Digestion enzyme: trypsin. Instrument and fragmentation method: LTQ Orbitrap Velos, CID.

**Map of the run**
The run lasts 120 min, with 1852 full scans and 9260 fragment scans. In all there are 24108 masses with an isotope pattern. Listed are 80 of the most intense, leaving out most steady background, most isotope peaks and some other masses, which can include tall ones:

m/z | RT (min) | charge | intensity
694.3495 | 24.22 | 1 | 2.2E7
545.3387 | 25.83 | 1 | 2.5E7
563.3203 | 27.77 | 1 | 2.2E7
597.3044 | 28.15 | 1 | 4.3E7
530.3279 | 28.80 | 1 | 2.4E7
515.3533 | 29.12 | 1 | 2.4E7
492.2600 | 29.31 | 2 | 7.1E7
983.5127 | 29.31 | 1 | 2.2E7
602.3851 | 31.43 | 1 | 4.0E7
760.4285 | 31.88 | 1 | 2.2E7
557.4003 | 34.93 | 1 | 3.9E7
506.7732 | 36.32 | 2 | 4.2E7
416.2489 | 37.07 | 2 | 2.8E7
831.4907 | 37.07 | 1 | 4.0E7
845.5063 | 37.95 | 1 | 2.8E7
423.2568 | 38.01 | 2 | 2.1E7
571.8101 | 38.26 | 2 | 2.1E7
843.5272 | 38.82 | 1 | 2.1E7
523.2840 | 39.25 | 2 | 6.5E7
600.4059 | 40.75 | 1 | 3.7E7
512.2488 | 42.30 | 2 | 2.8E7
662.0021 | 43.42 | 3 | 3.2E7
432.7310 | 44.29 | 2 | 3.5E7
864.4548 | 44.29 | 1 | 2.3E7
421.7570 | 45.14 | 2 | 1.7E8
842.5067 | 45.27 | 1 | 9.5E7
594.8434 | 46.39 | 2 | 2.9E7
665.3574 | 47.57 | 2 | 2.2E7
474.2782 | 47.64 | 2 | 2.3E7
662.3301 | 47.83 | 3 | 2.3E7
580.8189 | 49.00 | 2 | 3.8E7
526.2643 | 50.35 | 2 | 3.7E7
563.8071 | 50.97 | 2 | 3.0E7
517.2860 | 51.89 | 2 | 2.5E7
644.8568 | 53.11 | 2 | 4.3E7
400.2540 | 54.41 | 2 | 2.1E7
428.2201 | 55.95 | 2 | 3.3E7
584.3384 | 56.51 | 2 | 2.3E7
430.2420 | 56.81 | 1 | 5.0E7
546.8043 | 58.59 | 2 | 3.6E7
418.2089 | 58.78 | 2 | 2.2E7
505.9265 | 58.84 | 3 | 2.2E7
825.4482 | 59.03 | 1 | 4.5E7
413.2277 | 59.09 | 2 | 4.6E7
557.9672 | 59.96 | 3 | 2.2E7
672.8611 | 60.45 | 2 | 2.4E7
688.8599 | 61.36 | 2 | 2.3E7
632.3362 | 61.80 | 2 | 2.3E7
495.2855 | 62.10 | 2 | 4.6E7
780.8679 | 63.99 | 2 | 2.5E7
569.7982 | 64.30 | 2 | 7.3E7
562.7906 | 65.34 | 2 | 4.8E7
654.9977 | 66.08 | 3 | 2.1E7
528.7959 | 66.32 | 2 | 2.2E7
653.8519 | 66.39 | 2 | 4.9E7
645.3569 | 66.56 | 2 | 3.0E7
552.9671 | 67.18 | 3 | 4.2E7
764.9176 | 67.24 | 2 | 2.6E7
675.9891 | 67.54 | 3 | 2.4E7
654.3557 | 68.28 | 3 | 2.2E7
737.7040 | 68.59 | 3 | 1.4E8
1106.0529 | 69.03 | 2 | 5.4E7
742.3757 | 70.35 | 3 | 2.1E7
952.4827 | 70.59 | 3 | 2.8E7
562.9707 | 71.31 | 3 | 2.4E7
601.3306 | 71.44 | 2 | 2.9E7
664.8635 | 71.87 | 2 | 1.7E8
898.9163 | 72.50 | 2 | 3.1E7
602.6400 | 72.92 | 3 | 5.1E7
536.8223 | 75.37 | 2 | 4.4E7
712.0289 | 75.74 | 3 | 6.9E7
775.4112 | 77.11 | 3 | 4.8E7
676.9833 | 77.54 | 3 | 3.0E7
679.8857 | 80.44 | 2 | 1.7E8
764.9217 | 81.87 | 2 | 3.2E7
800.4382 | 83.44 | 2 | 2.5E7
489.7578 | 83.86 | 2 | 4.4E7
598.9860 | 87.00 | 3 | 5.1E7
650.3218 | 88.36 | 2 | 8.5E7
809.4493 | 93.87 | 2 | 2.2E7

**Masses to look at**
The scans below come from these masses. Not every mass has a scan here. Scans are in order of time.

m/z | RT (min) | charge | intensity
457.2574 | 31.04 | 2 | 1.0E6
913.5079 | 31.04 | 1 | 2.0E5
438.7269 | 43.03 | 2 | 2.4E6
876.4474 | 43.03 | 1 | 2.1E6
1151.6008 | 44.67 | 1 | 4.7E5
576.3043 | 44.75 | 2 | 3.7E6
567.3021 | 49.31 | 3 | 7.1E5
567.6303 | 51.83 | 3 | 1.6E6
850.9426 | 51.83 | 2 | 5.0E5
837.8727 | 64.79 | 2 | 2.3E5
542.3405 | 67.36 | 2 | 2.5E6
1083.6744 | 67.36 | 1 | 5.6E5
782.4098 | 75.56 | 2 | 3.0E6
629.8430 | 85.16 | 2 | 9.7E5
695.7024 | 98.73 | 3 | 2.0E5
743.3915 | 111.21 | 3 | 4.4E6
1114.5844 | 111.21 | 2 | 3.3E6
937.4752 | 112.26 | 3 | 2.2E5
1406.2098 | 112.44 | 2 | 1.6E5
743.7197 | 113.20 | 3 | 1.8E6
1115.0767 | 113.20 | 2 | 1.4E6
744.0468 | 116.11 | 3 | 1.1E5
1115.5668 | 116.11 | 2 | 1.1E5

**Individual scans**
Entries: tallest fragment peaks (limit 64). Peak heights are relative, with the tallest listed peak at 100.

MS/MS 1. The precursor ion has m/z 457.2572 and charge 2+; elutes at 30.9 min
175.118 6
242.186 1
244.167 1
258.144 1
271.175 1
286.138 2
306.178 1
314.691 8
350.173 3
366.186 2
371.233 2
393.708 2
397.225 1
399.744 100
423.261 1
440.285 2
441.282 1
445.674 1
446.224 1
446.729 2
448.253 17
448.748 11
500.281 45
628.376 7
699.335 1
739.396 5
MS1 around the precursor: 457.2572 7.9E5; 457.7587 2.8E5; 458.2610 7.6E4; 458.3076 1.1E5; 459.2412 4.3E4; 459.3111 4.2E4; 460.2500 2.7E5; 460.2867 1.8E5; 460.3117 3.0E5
Assignment: DGLKPVQ[Deamidated]R (0.95)
Matched peaks: 175.118 y1 | 242.186 internal-LK | 258.144 a3 | 286.138 b3 | 306.178 y5-NH3^2 | 314.691 y5^2 | 371.233 y6^2 | 399.744 y7^2 | 448.253 precursor-H2O^2 | 448.748 precursor-NH3^2 | 500.281 y4 | 628.376 y5 | 739.396 b7

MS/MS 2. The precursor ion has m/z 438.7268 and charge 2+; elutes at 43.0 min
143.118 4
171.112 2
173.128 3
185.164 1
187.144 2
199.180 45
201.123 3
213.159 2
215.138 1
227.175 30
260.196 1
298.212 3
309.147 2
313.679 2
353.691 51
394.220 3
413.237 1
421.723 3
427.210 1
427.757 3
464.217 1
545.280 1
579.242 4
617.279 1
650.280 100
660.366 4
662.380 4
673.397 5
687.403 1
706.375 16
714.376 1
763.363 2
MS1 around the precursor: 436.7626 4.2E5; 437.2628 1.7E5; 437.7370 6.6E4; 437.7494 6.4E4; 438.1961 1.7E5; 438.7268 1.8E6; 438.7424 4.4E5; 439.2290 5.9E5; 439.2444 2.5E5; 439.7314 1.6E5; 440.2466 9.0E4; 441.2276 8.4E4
Assignment: LIADAMDK (0.98)
Matched peaks: 199.180 a2 | 227.175 b2 | 298.212 b3 | 413.237 b4 | 464.217 y4 | 579.242 y5 | 650.280 y6 | 763.363 y7

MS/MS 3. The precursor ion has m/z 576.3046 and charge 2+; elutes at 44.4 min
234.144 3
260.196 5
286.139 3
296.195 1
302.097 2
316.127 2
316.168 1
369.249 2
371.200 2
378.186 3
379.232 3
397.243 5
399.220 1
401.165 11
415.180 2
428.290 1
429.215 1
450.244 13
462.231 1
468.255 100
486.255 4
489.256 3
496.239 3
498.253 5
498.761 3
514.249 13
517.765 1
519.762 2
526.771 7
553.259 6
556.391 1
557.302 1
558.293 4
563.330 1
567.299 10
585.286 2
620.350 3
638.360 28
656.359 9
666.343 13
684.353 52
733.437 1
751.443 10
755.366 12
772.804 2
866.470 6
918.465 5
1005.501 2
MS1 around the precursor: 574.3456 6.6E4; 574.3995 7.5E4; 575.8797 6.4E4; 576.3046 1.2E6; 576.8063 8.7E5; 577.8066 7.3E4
Assignment: VGEDLGIPHSK (0.99)
Matched peaks: 234.144 y2 | 286.139 b3 | 302.097 internal-GED | 371.200 y3 | 399.220 internal-DLGI | 401.165 b4 | 415.180 internal-GEDL | 450.244 y4-H2O | 468.255 y4 | 486.255 a5 | 489.256 y9-H2O^2 | 496.239 b5-H2O | 514.249 b5 | 517.765 y10-H2O^2 | 526.771 y10^2 | 553.259 b6-H2O | 563.330 y5-H2O | 567.299 precursor-H2O^2 | 620.350 y6-H2O | 638.360 y6 | 656.359 a7 | 666.343 b7-H2O | 684.353 b7 | 733.437 y7-H2O | 751.443 y7 | 866.470 y8 | 918.465 b9 | 1005.501 b10

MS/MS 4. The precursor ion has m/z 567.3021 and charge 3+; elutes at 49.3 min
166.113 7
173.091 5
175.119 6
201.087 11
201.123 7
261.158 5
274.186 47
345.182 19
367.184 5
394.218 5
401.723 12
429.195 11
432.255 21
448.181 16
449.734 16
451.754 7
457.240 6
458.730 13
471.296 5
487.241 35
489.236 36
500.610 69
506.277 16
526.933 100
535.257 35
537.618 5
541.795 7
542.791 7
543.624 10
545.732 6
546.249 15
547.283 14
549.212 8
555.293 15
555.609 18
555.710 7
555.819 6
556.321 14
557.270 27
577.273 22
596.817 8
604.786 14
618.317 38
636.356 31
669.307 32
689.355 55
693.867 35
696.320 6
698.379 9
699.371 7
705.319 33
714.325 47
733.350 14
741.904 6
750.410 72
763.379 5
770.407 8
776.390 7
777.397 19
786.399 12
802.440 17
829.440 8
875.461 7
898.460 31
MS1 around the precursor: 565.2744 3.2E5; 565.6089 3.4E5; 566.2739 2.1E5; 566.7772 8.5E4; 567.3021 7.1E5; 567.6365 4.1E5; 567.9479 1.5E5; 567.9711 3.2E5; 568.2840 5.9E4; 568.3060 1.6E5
Assignment: AELDKAAAQIAADREK (0.99)
Matched peaks: 173.091 a2 | 201.087 b2 | 345.182 y6^2 | 401.723 y7^2 | 429.195 b4 | 432.255 y3 | 449.734 b9^2 | 457.240 y8-NH3^2 | 500.610 y14^3 | 506.277 b10^2 | 541.795 b11^2 | 543.624 y15^3 | 547.283 y4 | 618.317 y5 | 636.356 y12^2 | 689.355 y6 | 693.867 y13^2 | 699.371 b7 | 741.904 y14-NH3^2 | 750.410 y14^2 | 770.407 b8 | 777.397 b15^2 | 802.440 y7 | 898.460 b9

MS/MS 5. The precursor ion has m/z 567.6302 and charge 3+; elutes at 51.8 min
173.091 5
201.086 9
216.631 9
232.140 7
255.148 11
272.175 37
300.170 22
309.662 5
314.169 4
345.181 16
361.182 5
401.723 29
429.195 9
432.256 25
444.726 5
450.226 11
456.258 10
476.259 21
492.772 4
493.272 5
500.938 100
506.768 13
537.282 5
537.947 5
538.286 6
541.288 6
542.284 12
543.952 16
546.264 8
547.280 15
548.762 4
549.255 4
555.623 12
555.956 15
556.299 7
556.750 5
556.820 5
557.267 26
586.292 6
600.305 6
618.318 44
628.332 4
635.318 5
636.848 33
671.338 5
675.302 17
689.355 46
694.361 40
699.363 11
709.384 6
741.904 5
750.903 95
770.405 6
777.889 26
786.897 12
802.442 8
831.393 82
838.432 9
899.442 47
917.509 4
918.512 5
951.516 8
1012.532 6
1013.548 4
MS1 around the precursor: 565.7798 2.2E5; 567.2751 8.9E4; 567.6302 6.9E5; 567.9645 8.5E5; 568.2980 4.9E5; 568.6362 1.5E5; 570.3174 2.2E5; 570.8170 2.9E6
Compared with scan 4, this peptide measures about 0.98 Da heavier. The peaks in common include scan 4's b8, y3, y4, y5, y6, y6^2, y7 and y7^2. Shifted by that mass, divided by the ion's charge: that scan's b9 to 899.442, b9^2 to 450.226, b10^2 to 506.768, b11^2 to 542.284, b15^2 to 777.889.
Assignment: AELDKAAAQ[Deamidated]IAADREK (0.99)
Matched peaks: 173.091 a2 | 201.086 b2 | 216.631 y3^2 | 309.662 y5^2 | 314.169 b3 | 345.181 y6^2 | 401.723 y7^2 | 429.195 b4 | 432.256 y3 | 450.226 b9^2 | 500.938 y14^3 | 506.768 b10^2 | 537.282 y10^2 | 542.284 b11^2 | 543.952 y15^3 | 547.280 y4 | 600.305 y5-H2O | 618.318 y5 | 628.332 b6 | 635.318 b13^2 | 636.848 y12^2 | 671.338 y6-H2O | 689.355 y6 | 694.361 y13^2 | 699.363 b7 | 741.904 y14-H2O^2 | 750.903 y14^2 | 770.405 b8 | 777.889 b15^2 | 802.442 y7 | 899.442 b9 | 1012.532 b10

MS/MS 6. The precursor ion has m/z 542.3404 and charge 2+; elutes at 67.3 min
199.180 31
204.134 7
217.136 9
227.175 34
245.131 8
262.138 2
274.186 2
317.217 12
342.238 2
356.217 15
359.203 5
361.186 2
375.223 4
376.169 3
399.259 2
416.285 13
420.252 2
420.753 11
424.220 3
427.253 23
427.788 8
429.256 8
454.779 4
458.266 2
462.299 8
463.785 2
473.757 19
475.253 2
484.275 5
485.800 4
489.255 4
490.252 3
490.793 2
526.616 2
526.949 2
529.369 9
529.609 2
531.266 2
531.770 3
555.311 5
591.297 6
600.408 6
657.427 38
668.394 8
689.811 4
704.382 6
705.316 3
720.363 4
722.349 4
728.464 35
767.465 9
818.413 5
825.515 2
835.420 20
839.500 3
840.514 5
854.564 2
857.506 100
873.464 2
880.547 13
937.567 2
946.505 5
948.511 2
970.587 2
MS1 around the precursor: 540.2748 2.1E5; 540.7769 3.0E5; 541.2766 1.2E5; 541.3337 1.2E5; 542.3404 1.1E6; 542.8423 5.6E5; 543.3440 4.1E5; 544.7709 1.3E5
Assignment: LLEAGAIVLGK (0.99)
Matched peaks: 199.180 a2 | 204.134 y2 | 227.175 b2 | 317.217 y3 | 356.217 b3 | 399.259 y4-NH3 | 416.285 y4 | 420.252 y9-H2O^2 | 427.253 b4 | 429.256 y9^2 | 484.275 b5 | 485.800 y10^2 | 529.369 y5 | 555.311 b6 | 600.408 y6 | 657.427 y7 | 668.394 b7 | 728.464 y8 | 767.465 b8 | 839.500 y9-H2O | 857.506 y9 | 880.547 b9 | 937.567 b10 | 970.587 y10

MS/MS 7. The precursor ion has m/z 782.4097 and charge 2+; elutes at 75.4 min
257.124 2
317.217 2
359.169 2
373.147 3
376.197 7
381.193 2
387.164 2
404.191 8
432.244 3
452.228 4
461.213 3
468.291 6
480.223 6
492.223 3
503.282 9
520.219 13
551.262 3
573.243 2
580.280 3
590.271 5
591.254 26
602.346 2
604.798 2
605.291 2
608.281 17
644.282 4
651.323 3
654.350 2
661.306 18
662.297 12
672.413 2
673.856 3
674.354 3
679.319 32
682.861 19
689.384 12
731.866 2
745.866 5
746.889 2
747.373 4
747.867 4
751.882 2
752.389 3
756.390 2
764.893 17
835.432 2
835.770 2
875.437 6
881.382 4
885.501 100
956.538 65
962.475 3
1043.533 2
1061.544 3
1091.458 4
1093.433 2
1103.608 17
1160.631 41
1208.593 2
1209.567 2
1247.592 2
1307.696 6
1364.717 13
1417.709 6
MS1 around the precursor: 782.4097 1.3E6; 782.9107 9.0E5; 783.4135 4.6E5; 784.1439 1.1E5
Assignment: AQGFGFAPVSVADAVK (0.99)
Matched peaks: 257.124 b3 | 317.217 y3 | 376.197 a4 | 387.164 b4-NH3 | 404.191 b4 | 432.244 y4 | 461.213 b5 | 503.282 y5 | 590.271 b6-H2O | 591.254 b6-NH3 | 602.346 y6 | 608.281 b6 | 651.323 a7 | 654.350 y13^2 | 661.306 b7-H2O | 662.297 b7-NH3 | 673.856 y14-H2O^2 | 674.354 y14-NH3^2 | 679.319 b7 | 682.861 y14^2 | 689.384 y7 | 746.889 y15^2 | 875.437 b9 | 885.501 y9 | 956.538 y10 | 962.475 b10 | 1043.533 b11-H2O | 1061.544 b11 | 1103.608 y11 | 1160.631 y12 | 1247.592 b13 | 1307.696 y13 | 1364.717 y14 | 1417.709 b15

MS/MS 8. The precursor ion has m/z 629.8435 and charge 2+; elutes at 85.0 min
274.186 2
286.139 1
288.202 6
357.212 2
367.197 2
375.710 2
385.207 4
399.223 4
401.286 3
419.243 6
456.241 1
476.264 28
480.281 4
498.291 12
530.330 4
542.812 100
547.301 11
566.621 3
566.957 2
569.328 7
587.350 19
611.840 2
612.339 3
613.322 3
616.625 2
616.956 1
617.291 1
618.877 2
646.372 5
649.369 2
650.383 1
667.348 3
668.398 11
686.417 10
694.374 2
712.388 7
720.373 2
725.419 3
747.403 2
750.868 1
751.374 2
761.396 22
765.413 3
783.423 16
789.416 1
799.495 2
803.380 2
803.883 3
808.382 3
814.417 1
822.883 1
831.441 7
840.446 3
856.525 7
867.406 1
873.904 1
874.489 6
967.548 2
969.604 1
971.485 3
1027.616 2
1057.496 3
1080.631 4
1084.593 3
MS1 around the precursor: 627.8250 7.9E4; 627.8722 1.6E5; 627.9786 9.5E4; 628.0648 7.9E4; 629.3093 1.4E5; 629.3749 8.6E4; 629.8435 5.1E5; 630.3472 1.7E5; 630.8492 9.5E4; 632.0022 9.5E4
Assignment: SSPLIDVAGMLR (0.99)
Matched peaks: 286.139 internal-DVA | 288.202 y2 | 357.212 a4 | 367.197 b4-H2O | 385.207 b4 | 399.223 internal-IDVA | 419.243 y3 | 476.264 y4 | 480.281 b5-H2O | 498.291 b5 | 542.812 y10^2 | 547.301 y5 | 613.322 b6 | 646.372 y6 | 694.374 b7-H2O | 712.388 b7 | 761.396 y7 | 765.413 b8-H2O | 783.423 b8 | 840.446 b9 | 971.485 b10

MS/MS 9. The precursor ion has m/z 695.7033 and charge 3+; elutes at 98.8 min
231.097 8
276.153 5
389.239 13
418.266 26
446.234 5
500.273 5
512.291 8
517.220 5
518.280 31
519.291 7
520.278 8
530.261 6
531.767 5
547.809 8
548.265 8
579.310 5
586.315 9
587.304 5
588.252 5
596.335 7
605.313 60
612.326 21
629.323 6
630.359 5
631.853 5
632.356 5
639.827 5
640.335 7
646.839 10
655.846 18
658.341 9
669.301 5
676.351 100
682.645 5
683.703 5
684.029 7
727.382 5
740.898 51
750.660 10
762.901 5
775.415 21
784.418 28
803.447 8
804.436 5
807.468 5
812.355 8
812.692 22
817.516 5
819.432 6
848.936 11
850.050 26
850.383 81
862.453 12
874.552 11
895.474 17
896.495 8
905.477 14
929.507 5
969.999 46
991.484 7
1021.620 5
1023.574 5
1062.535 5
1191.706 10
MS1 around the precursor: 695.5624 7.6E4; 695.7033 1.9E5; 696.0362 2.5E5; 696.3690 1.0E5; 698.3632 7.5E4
Assignment: KPELEAQ[Deamidated]LIAESVASQ[Deamidated]LEK (0.90)
Matched peaks: 276.153 y2 | 389.239 y3 | 500.273 y4-H2O | 512.291 b9^2 | 518.280 y4 | 531.767 y10^2 | 547.809 b10^2 | 579.310 b5-H2O | 587.304 y5-H2O | 605.313 y5 | 612.326 b11^2 | 646.839 b12-H2O^2 | 655.846 b12^2 | 658.341 y6-H2O | 676.351 y6 | 740.898 b14^2 | 775.415 y7 | 784.418 b15^2 | 848.936 b16^2 | 862.453 y8 | 905.477 b17^2 | 969.999 b18^2 | 991.484 y9 | 1023.574 b9 | 1062.535 y10

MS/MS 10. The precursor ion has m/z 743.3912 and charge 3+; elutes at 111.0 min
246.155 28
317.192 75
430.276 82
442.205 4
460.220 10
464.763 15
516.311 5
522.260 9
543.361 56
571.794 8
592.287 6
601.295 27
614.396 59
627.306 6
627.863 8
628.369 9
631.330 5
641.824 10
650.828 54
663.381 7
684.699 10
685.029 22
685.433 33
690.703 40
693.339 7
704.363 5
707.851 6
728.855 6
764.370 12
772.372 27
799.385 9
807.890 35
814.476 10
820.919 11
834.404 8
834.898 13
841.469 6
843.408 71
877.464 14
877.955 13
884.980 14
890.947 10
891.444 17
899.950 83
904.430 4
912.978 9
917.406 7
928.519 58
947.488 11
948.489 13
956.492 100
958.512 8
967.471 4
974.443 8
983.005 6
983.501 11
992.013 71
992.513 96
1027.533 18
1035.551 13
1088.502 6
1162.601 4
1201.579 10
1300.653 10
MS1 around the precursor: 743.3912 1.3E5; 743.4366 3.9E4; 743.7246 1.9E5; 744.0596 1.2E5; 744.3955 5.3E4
Assignment: GTPGFSGADLANLVNEAALLAAR (0.99)
Matched peaks: 246.155 y2 | 317.192 y3 | 430.276 y4 | 442.205 b5-H2O | 460.220 b5 | 464.763 y9^2 | 543.361 y5 | 614.396 y6 | 627.863 y12^2 | 628.369 y12^2+i | 663.381 y13^2 | 685.433 y7 | 690.703 y21^3 | 814.476 y8 | 841.469 y17^2 | 884.980 y18^2 | 928.519 y9 | 958.512 y19^2 | 1035.551 y21^2 | 1088.502 b12 | 1201.579 b13 | 1300.653 b14

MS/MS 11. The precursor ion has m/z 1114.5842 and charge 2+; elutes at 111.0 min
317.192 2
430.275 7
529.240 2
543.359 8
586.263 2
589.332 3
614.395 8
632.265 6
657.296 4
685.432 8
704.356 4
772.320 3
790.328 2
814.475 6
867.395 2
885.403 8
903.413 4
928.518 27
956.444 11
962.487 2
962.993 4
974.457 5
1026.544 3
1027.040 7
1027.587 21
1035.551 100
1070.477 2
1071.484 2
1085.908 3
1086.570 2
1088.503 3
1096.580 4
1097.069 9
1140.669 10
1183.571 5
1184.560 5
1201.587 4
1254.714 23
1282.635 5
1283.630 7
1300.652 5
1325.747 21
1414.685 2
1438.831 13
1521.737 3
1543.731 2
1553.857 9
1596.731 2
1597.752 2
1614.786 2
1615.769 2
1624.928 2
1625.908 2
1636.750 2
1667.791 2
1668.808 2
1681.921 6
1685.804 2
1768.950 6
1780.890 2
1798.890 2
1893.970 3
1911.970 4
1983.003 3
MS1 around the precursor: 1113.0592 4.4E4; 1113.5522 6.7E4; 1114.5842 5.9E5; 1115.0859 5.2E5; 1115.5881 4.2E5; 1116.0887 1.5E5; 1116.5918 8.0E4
Same neutral mass as scan 10, at another charge and at about the same time. The peaks in common include that scan's y3, y4, y5, y6, y7, y8, y9 and y21^2.
Assignment: GTPGFSGADLANLVNEAALLAAR (0.99)
Matched peaks: 317.192 y3 | 430.275 y4 | 529.240 b6-H2O | 543.359 y5 | 586.263 b7-H2O | 614.395 y6 | 657.296 b8-H2O | 685.432 y7 | 772.320 b9-H2O | 790.328 b9 | 814.475 y8 | 885.403 b10-H2O | 903.413 b10 | 928.518 y9 | 956.444 b11-H2O | 974.457 b11 | 1026.544 y21-H2O^2 | 1027.040 y21-NH3^2 | 1027.587 y10 | 1035.551 y21^2 | 1070.477 b12-H2O | 1088.503 b12 | 1140.669 y11 | 1183.571 b13-H2O | 1184.560 b13-NH3 | 1201.587 b13 | 1254.714 y12 | 1282.635 b14-H2O | 1283.630 b14-NH3 | 1300.652 b14 | 1325.747 y13 | 1414.685 b15 | 1438.831 y14 | 1543.731 b16 | 1553.857 y15 | 1597.752 b17-NH3 | 1667.791 b18-H2O | 1668.808 b18-H2O+i | 1681.921 y17 | 1685.804 b18 | 1768.950 y18 | 1780.890 b19-H2O | 1798.890 b19 | 1893.970 b20-H2O | 1911.970 b20 | 1983.003 b21

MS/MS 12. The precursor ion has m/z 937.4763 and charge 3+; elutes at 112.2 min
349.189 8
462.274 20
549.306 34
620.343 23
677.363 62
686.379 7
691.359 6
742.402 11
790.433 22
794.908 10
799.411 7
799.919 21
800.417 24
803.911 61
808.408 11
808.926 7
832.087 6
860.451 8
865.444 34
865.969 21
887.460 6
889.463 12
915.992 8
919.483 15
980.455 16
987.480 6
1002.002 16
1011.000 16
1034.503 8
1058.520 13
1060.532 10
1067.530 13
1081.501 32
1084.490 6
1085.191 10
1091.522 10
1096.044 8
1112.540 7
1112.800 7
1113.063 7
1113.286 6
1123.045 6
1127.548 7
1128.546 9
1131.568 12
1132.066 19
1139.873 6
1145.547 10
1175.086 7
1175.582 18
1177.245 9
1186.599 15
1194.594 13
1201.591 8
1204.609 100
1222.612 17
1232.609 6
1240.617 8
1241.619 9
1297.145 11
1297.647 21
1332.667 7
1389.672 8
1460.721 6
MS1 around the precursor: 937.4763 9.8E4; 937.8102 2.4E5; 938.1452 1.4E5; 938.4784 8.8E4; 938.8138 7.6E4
Assignment: LTAYELVEDGIPTTLITDGMGASLMAK (0.99)
Matched peaks: 349.189 y3 | 462.274 y4 | 549.306 y5 | 620.343 y6 | 677.363 y7 | 691.359 b6 | 790.433 b7 | 794.908 y16-H2O^2 | 803.911 y16^2 | 808.408 y8 | 860.451 y17^2 | 919.483 b8 | 980.455 y10 | 1002.002 y20-H2O^2 | 1011.000 y20^2 | 1034.503 b9 | 1060.532 y21^2 | 1081.501 y11 | 1091.522 b10 | 1186.599 b11-H2O | 1194.594 y12 | 1204.609 b11

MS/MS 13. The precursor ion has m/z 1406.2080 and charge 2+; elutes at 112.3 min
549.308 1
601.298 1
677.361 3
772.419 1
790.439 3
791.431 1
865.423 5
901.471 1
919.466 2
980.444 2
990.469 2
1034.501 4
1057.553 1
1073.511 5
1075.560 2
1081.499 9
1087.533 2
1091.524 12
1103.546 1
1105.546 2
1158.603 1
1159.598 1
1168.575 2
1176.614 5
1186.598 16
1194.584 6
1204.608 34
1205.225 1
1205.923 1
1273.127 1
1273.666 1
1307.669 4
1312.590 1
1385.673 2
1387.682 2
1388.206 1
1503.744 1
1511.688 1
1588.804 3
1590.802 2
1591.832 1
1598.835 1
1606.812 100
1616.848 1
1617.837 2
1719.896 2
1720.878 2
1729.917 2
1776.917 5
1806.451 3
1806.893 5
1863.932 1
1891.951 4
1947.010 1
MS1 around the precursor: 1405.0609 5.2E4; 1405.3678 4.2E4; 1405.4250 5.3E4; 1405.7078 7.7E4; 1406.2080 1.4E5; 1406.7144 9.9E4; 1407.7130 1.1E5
Assignment: LTAYELVEDGIPTTLITDGMGASLMAK with an M+1 precursor (0.90)
Matched peaks: 549.308 y5 | 677.361 y7 | 772.419 b7-H2O | 790.439 b7 | 865.423 y9 | 901.471 b8-H2O | 919.466 b8 | 980.444 y10 | 1034.501 b9 | 1073.511 b10-H2O | 1081.499 y11 | 1091.524 b10 | 1176.614 a11 | 1186.598 b11-H2O | 1194.584 y12 | 1204.608 b11 | 1307.669 y13 | 1503.744 b14 | 1588.804 y16-H2O | 1598.835 b15-H2O | 1606.812 y16 | 1616.848 b15 | 1719.896 y17 | 1729.917 b16 | 1776.917 y18 | 1891.951 y19

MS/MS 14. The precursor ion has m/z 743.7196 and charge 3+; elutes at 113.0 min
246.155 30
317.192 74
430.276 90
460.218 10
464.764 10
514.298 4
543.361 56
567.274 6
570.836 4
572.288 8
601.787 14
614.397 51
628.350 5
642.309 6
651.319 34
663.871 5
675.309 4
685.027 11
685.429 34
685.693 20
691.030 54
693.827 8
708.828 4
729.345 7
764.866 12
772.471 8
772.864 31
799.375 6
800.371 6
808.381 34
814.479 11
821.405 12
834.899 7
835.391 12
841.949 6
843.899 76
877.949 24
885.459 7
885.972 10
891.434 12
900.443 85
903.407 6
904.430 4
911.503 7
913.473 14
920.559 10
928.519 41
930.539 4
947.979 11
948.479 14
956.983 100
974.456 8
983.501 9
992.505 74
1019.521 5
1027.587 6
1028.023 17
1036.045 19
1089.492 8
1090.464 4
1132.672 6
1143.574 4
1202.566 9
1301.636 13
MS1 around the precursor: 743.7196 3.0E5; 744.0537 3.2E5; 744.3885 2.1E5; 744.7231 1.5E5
Compared with scan 11, this peptide measures about 0.98 Da heavier. The peaks in common include scan 11's y3, y4, y5, y6, y7, y8, y9 and y10. Shifted by that mass, divided by the ion's charge: that scan's b12 to 1089.492, b13 to 1202.566, b14 to 1301.636, y21^2 to 1036.045.
Assignment: GTPGFSGADLAN[Deamidated]LVNEAALLAAR (0.99)
Matched peaks: 246.155 y2 | 317.192 y3 | 430.276 y4 | 460.218 b5 | 464.764 y9^2 | 514.298 y10^2 | 543.361 y5 | 570.836 y11^2 | 614.397 y6 | 628.350 y12^2 | 663.871 y13^2 | 675.309 b8 | 685.429 y7 | 691.030 y21^3 | 814.479 y8 | 841.949 y17^2 | 928.519 y9 | 974.456 b11 | 1027.587 y10 | 1036.045 y21^2 | 1089.492 b12 | 1202.566 b13 | 1301.636 b14

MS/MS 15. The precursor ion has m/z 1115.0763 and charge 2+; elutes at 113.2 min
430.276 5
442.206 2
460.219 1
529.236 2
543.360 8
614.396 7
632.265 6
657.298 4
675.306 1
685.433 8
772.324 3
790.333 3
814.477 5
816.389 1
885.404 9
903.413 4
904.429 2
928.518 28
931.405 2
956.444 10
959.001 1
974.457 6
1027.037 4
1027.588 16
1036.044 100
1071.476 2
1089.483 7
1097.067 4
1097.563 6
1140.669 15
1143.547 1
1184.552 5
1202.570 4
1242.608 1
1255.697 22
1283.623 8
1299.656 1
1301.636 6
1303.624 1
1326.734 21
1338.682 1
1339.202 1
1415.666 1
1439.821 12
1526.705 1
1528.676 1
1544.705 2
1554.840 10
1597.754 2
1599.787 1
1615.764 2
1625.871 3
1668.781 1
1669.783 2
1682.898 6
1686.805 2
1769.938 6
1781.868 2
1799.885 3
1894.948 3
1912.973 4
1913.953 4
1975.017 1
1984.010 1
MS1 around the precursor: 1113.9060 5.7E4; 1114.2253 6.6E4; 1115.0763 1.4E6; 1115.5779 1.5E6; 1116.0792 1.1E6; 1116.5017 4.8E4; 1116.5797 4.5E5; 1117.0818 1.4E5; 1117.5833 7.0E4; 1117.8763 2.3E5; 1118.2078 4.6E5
The same neutral mass as scan 14, in a different charge state and at about the same time. Recurring here: scan 14's y4, y5, y6, y7, y8, y9, y10 and y21^2.
Assignment: GTPGFSGADLAN[Deamidated]LVNEAALLAAR (0.99)
Matched peaks: 430.276 y4 | 442.206 b5-H2O | 460.219 b5 | 529.236 b6-H2O | 543.360 y5 | 614.396 y6 | 657.298 b8-H2O | 675.306 b8 | 685.433 y7 | 772.324 b9-H2O | 790.333 b9 | 814.477 y8 | 885.404 b10-H2O | 903.413 b10 | 928.518 y9 | 956.444 b11-H2O | 959.001 y19^2 | 974.457 b11 | 1027.037 y21-H2O^2 | 1027.588 y10 | 1036.044 y21^2 | 1071.476 b12-H2O | 1089.483 b12 | 1140.669 y11 | 1184.552 b13-H2O | 1202.570 b13 | 1255.697 y12 | 1283.623 b14-H2O | 1301.636 b14 | 1326.734 y13 | 1415.666 b15 | 1439.821 y14 | 1526.705 b16-H2O | 1544.705 b16 | 1554.840 y15 | 1597.754 b17-H2O | 1615.764 b17 | 1625.871 y16 | 1668.781 b18-H2O | 1669.783 b18-NH3 | 1682.898 y17 | 1686.805 b18 | 1769.938 y18 | 1781.868 b19-H2O | 1799.885 b19 | 1894.948 b20-H2O | 1912.973 b20 | 1984.010 b21

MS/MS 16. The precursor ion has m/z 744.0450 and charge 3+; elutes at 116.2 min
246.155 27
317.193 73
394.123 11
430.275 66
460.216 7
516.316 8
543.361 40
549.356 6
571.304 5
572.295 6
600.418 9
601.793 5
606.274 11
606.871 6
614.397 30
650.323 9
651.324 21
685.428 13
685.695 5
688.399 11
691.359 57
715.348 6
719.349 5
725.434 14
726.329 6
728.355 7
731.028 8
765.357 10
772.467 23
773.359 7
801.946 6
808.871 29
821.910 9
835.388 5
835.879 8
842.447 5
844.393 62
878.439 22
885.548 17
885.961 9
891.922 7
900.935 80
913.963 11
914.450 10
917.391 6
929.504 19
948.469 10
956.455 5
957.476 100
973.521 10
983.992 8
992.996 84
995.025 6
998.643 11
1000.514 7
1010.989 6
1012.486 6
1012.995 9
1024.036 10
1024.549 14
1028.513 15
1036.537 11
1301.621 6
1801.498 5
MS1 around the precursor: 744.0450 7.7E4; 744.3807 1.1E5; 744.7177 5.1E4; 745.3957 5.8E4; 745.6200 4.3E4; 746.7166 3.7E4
Compared with scan 15, the neutral mass is about 0.98 Da heavier. The peaks in common include scan 15's b5, b14, y4, y5, y6 and y7. Moved by the same mass, divided by the ion's charge: that scan's y9 to 929.504, y21^2 to 1036.537.
Assignment: GTPGFSGADLAN[Deamidated]LVN[Deamidated]EAALLAAR (0.85) or something unlisted (0.15)
Matched peaks: 246.155 y2 | 317.193 y3 | 430.275 y4 | 460.216 b5 | 543.361 y5 | 614.397 y6 | 685.428 y7 | 691.359 y21^3 | 842.447 y17^2 | 885.961 y18^2 | 929.504 y9 | 956.455 b11-H2O | 1036.537 y21^2 | 1301.621 b14

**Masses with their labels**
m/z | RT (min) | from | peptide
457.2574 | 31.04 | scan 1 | DGLKPVQ[Deamidated]R
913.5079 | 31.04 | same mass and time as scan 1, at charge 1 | DGLKPVQ[Deamidated]R
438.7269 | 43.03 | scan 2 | LIADAMDK
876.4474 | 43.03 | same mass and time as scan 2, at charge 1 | LIADAMDK
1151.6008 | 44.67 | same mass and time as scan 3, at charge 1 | VGEDLGIPHSK
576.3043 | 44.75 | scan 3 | VGEDLGIPHSK
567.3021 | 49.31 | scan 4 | AELDKAAAQIAADREK
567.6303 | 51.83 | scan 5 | AELDKAAAQ[Deamidated]IAADREK
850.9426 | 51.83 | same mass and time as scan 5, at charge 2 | AELDKAAAQ[Deamidated]IAADREK
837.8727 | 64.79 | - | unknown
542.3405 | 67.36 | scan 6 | LLEAGAIVLGK
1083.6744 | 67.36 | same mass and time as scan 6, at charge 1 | LLEAGAIVLGK
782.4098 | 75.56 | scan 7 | AQGFGFAPVSVADAVK
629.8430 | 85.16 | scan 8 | SSPLIDVAGMLR
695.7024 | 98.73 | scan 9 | KPELEAQ[Deamidated]LIAESVASQ[Deamidated]LEK
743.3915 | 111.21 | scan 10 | GTPGFSGADLANLVNEAALLAAR
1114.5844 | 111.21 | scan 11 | GTPGFSGADLANLVNEAALLAAR
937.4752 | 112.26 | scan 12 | LTAYELVEDGIPTTLITDGMGASLMAK
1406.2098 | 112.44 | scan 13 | LTAYELVEDGIPTTLITDGMGASLMAK with an M+1 precursor
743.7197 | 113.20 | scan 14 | GTPGFSGADLAN[Deamidated]LVNEAALLAAR
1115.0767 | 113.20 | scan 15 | GTPGFSGADLAN[Deamidated]LVNEAALLAAR
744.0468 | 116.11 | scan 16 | GTPGFSGADLAN[Deamidated]LVN[Deamidated]EAALLAAR
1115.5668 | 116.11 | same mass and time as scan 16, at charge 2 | GTPGFSGADLAN[Deamidated]LVN[Deamidated]EAALLAAR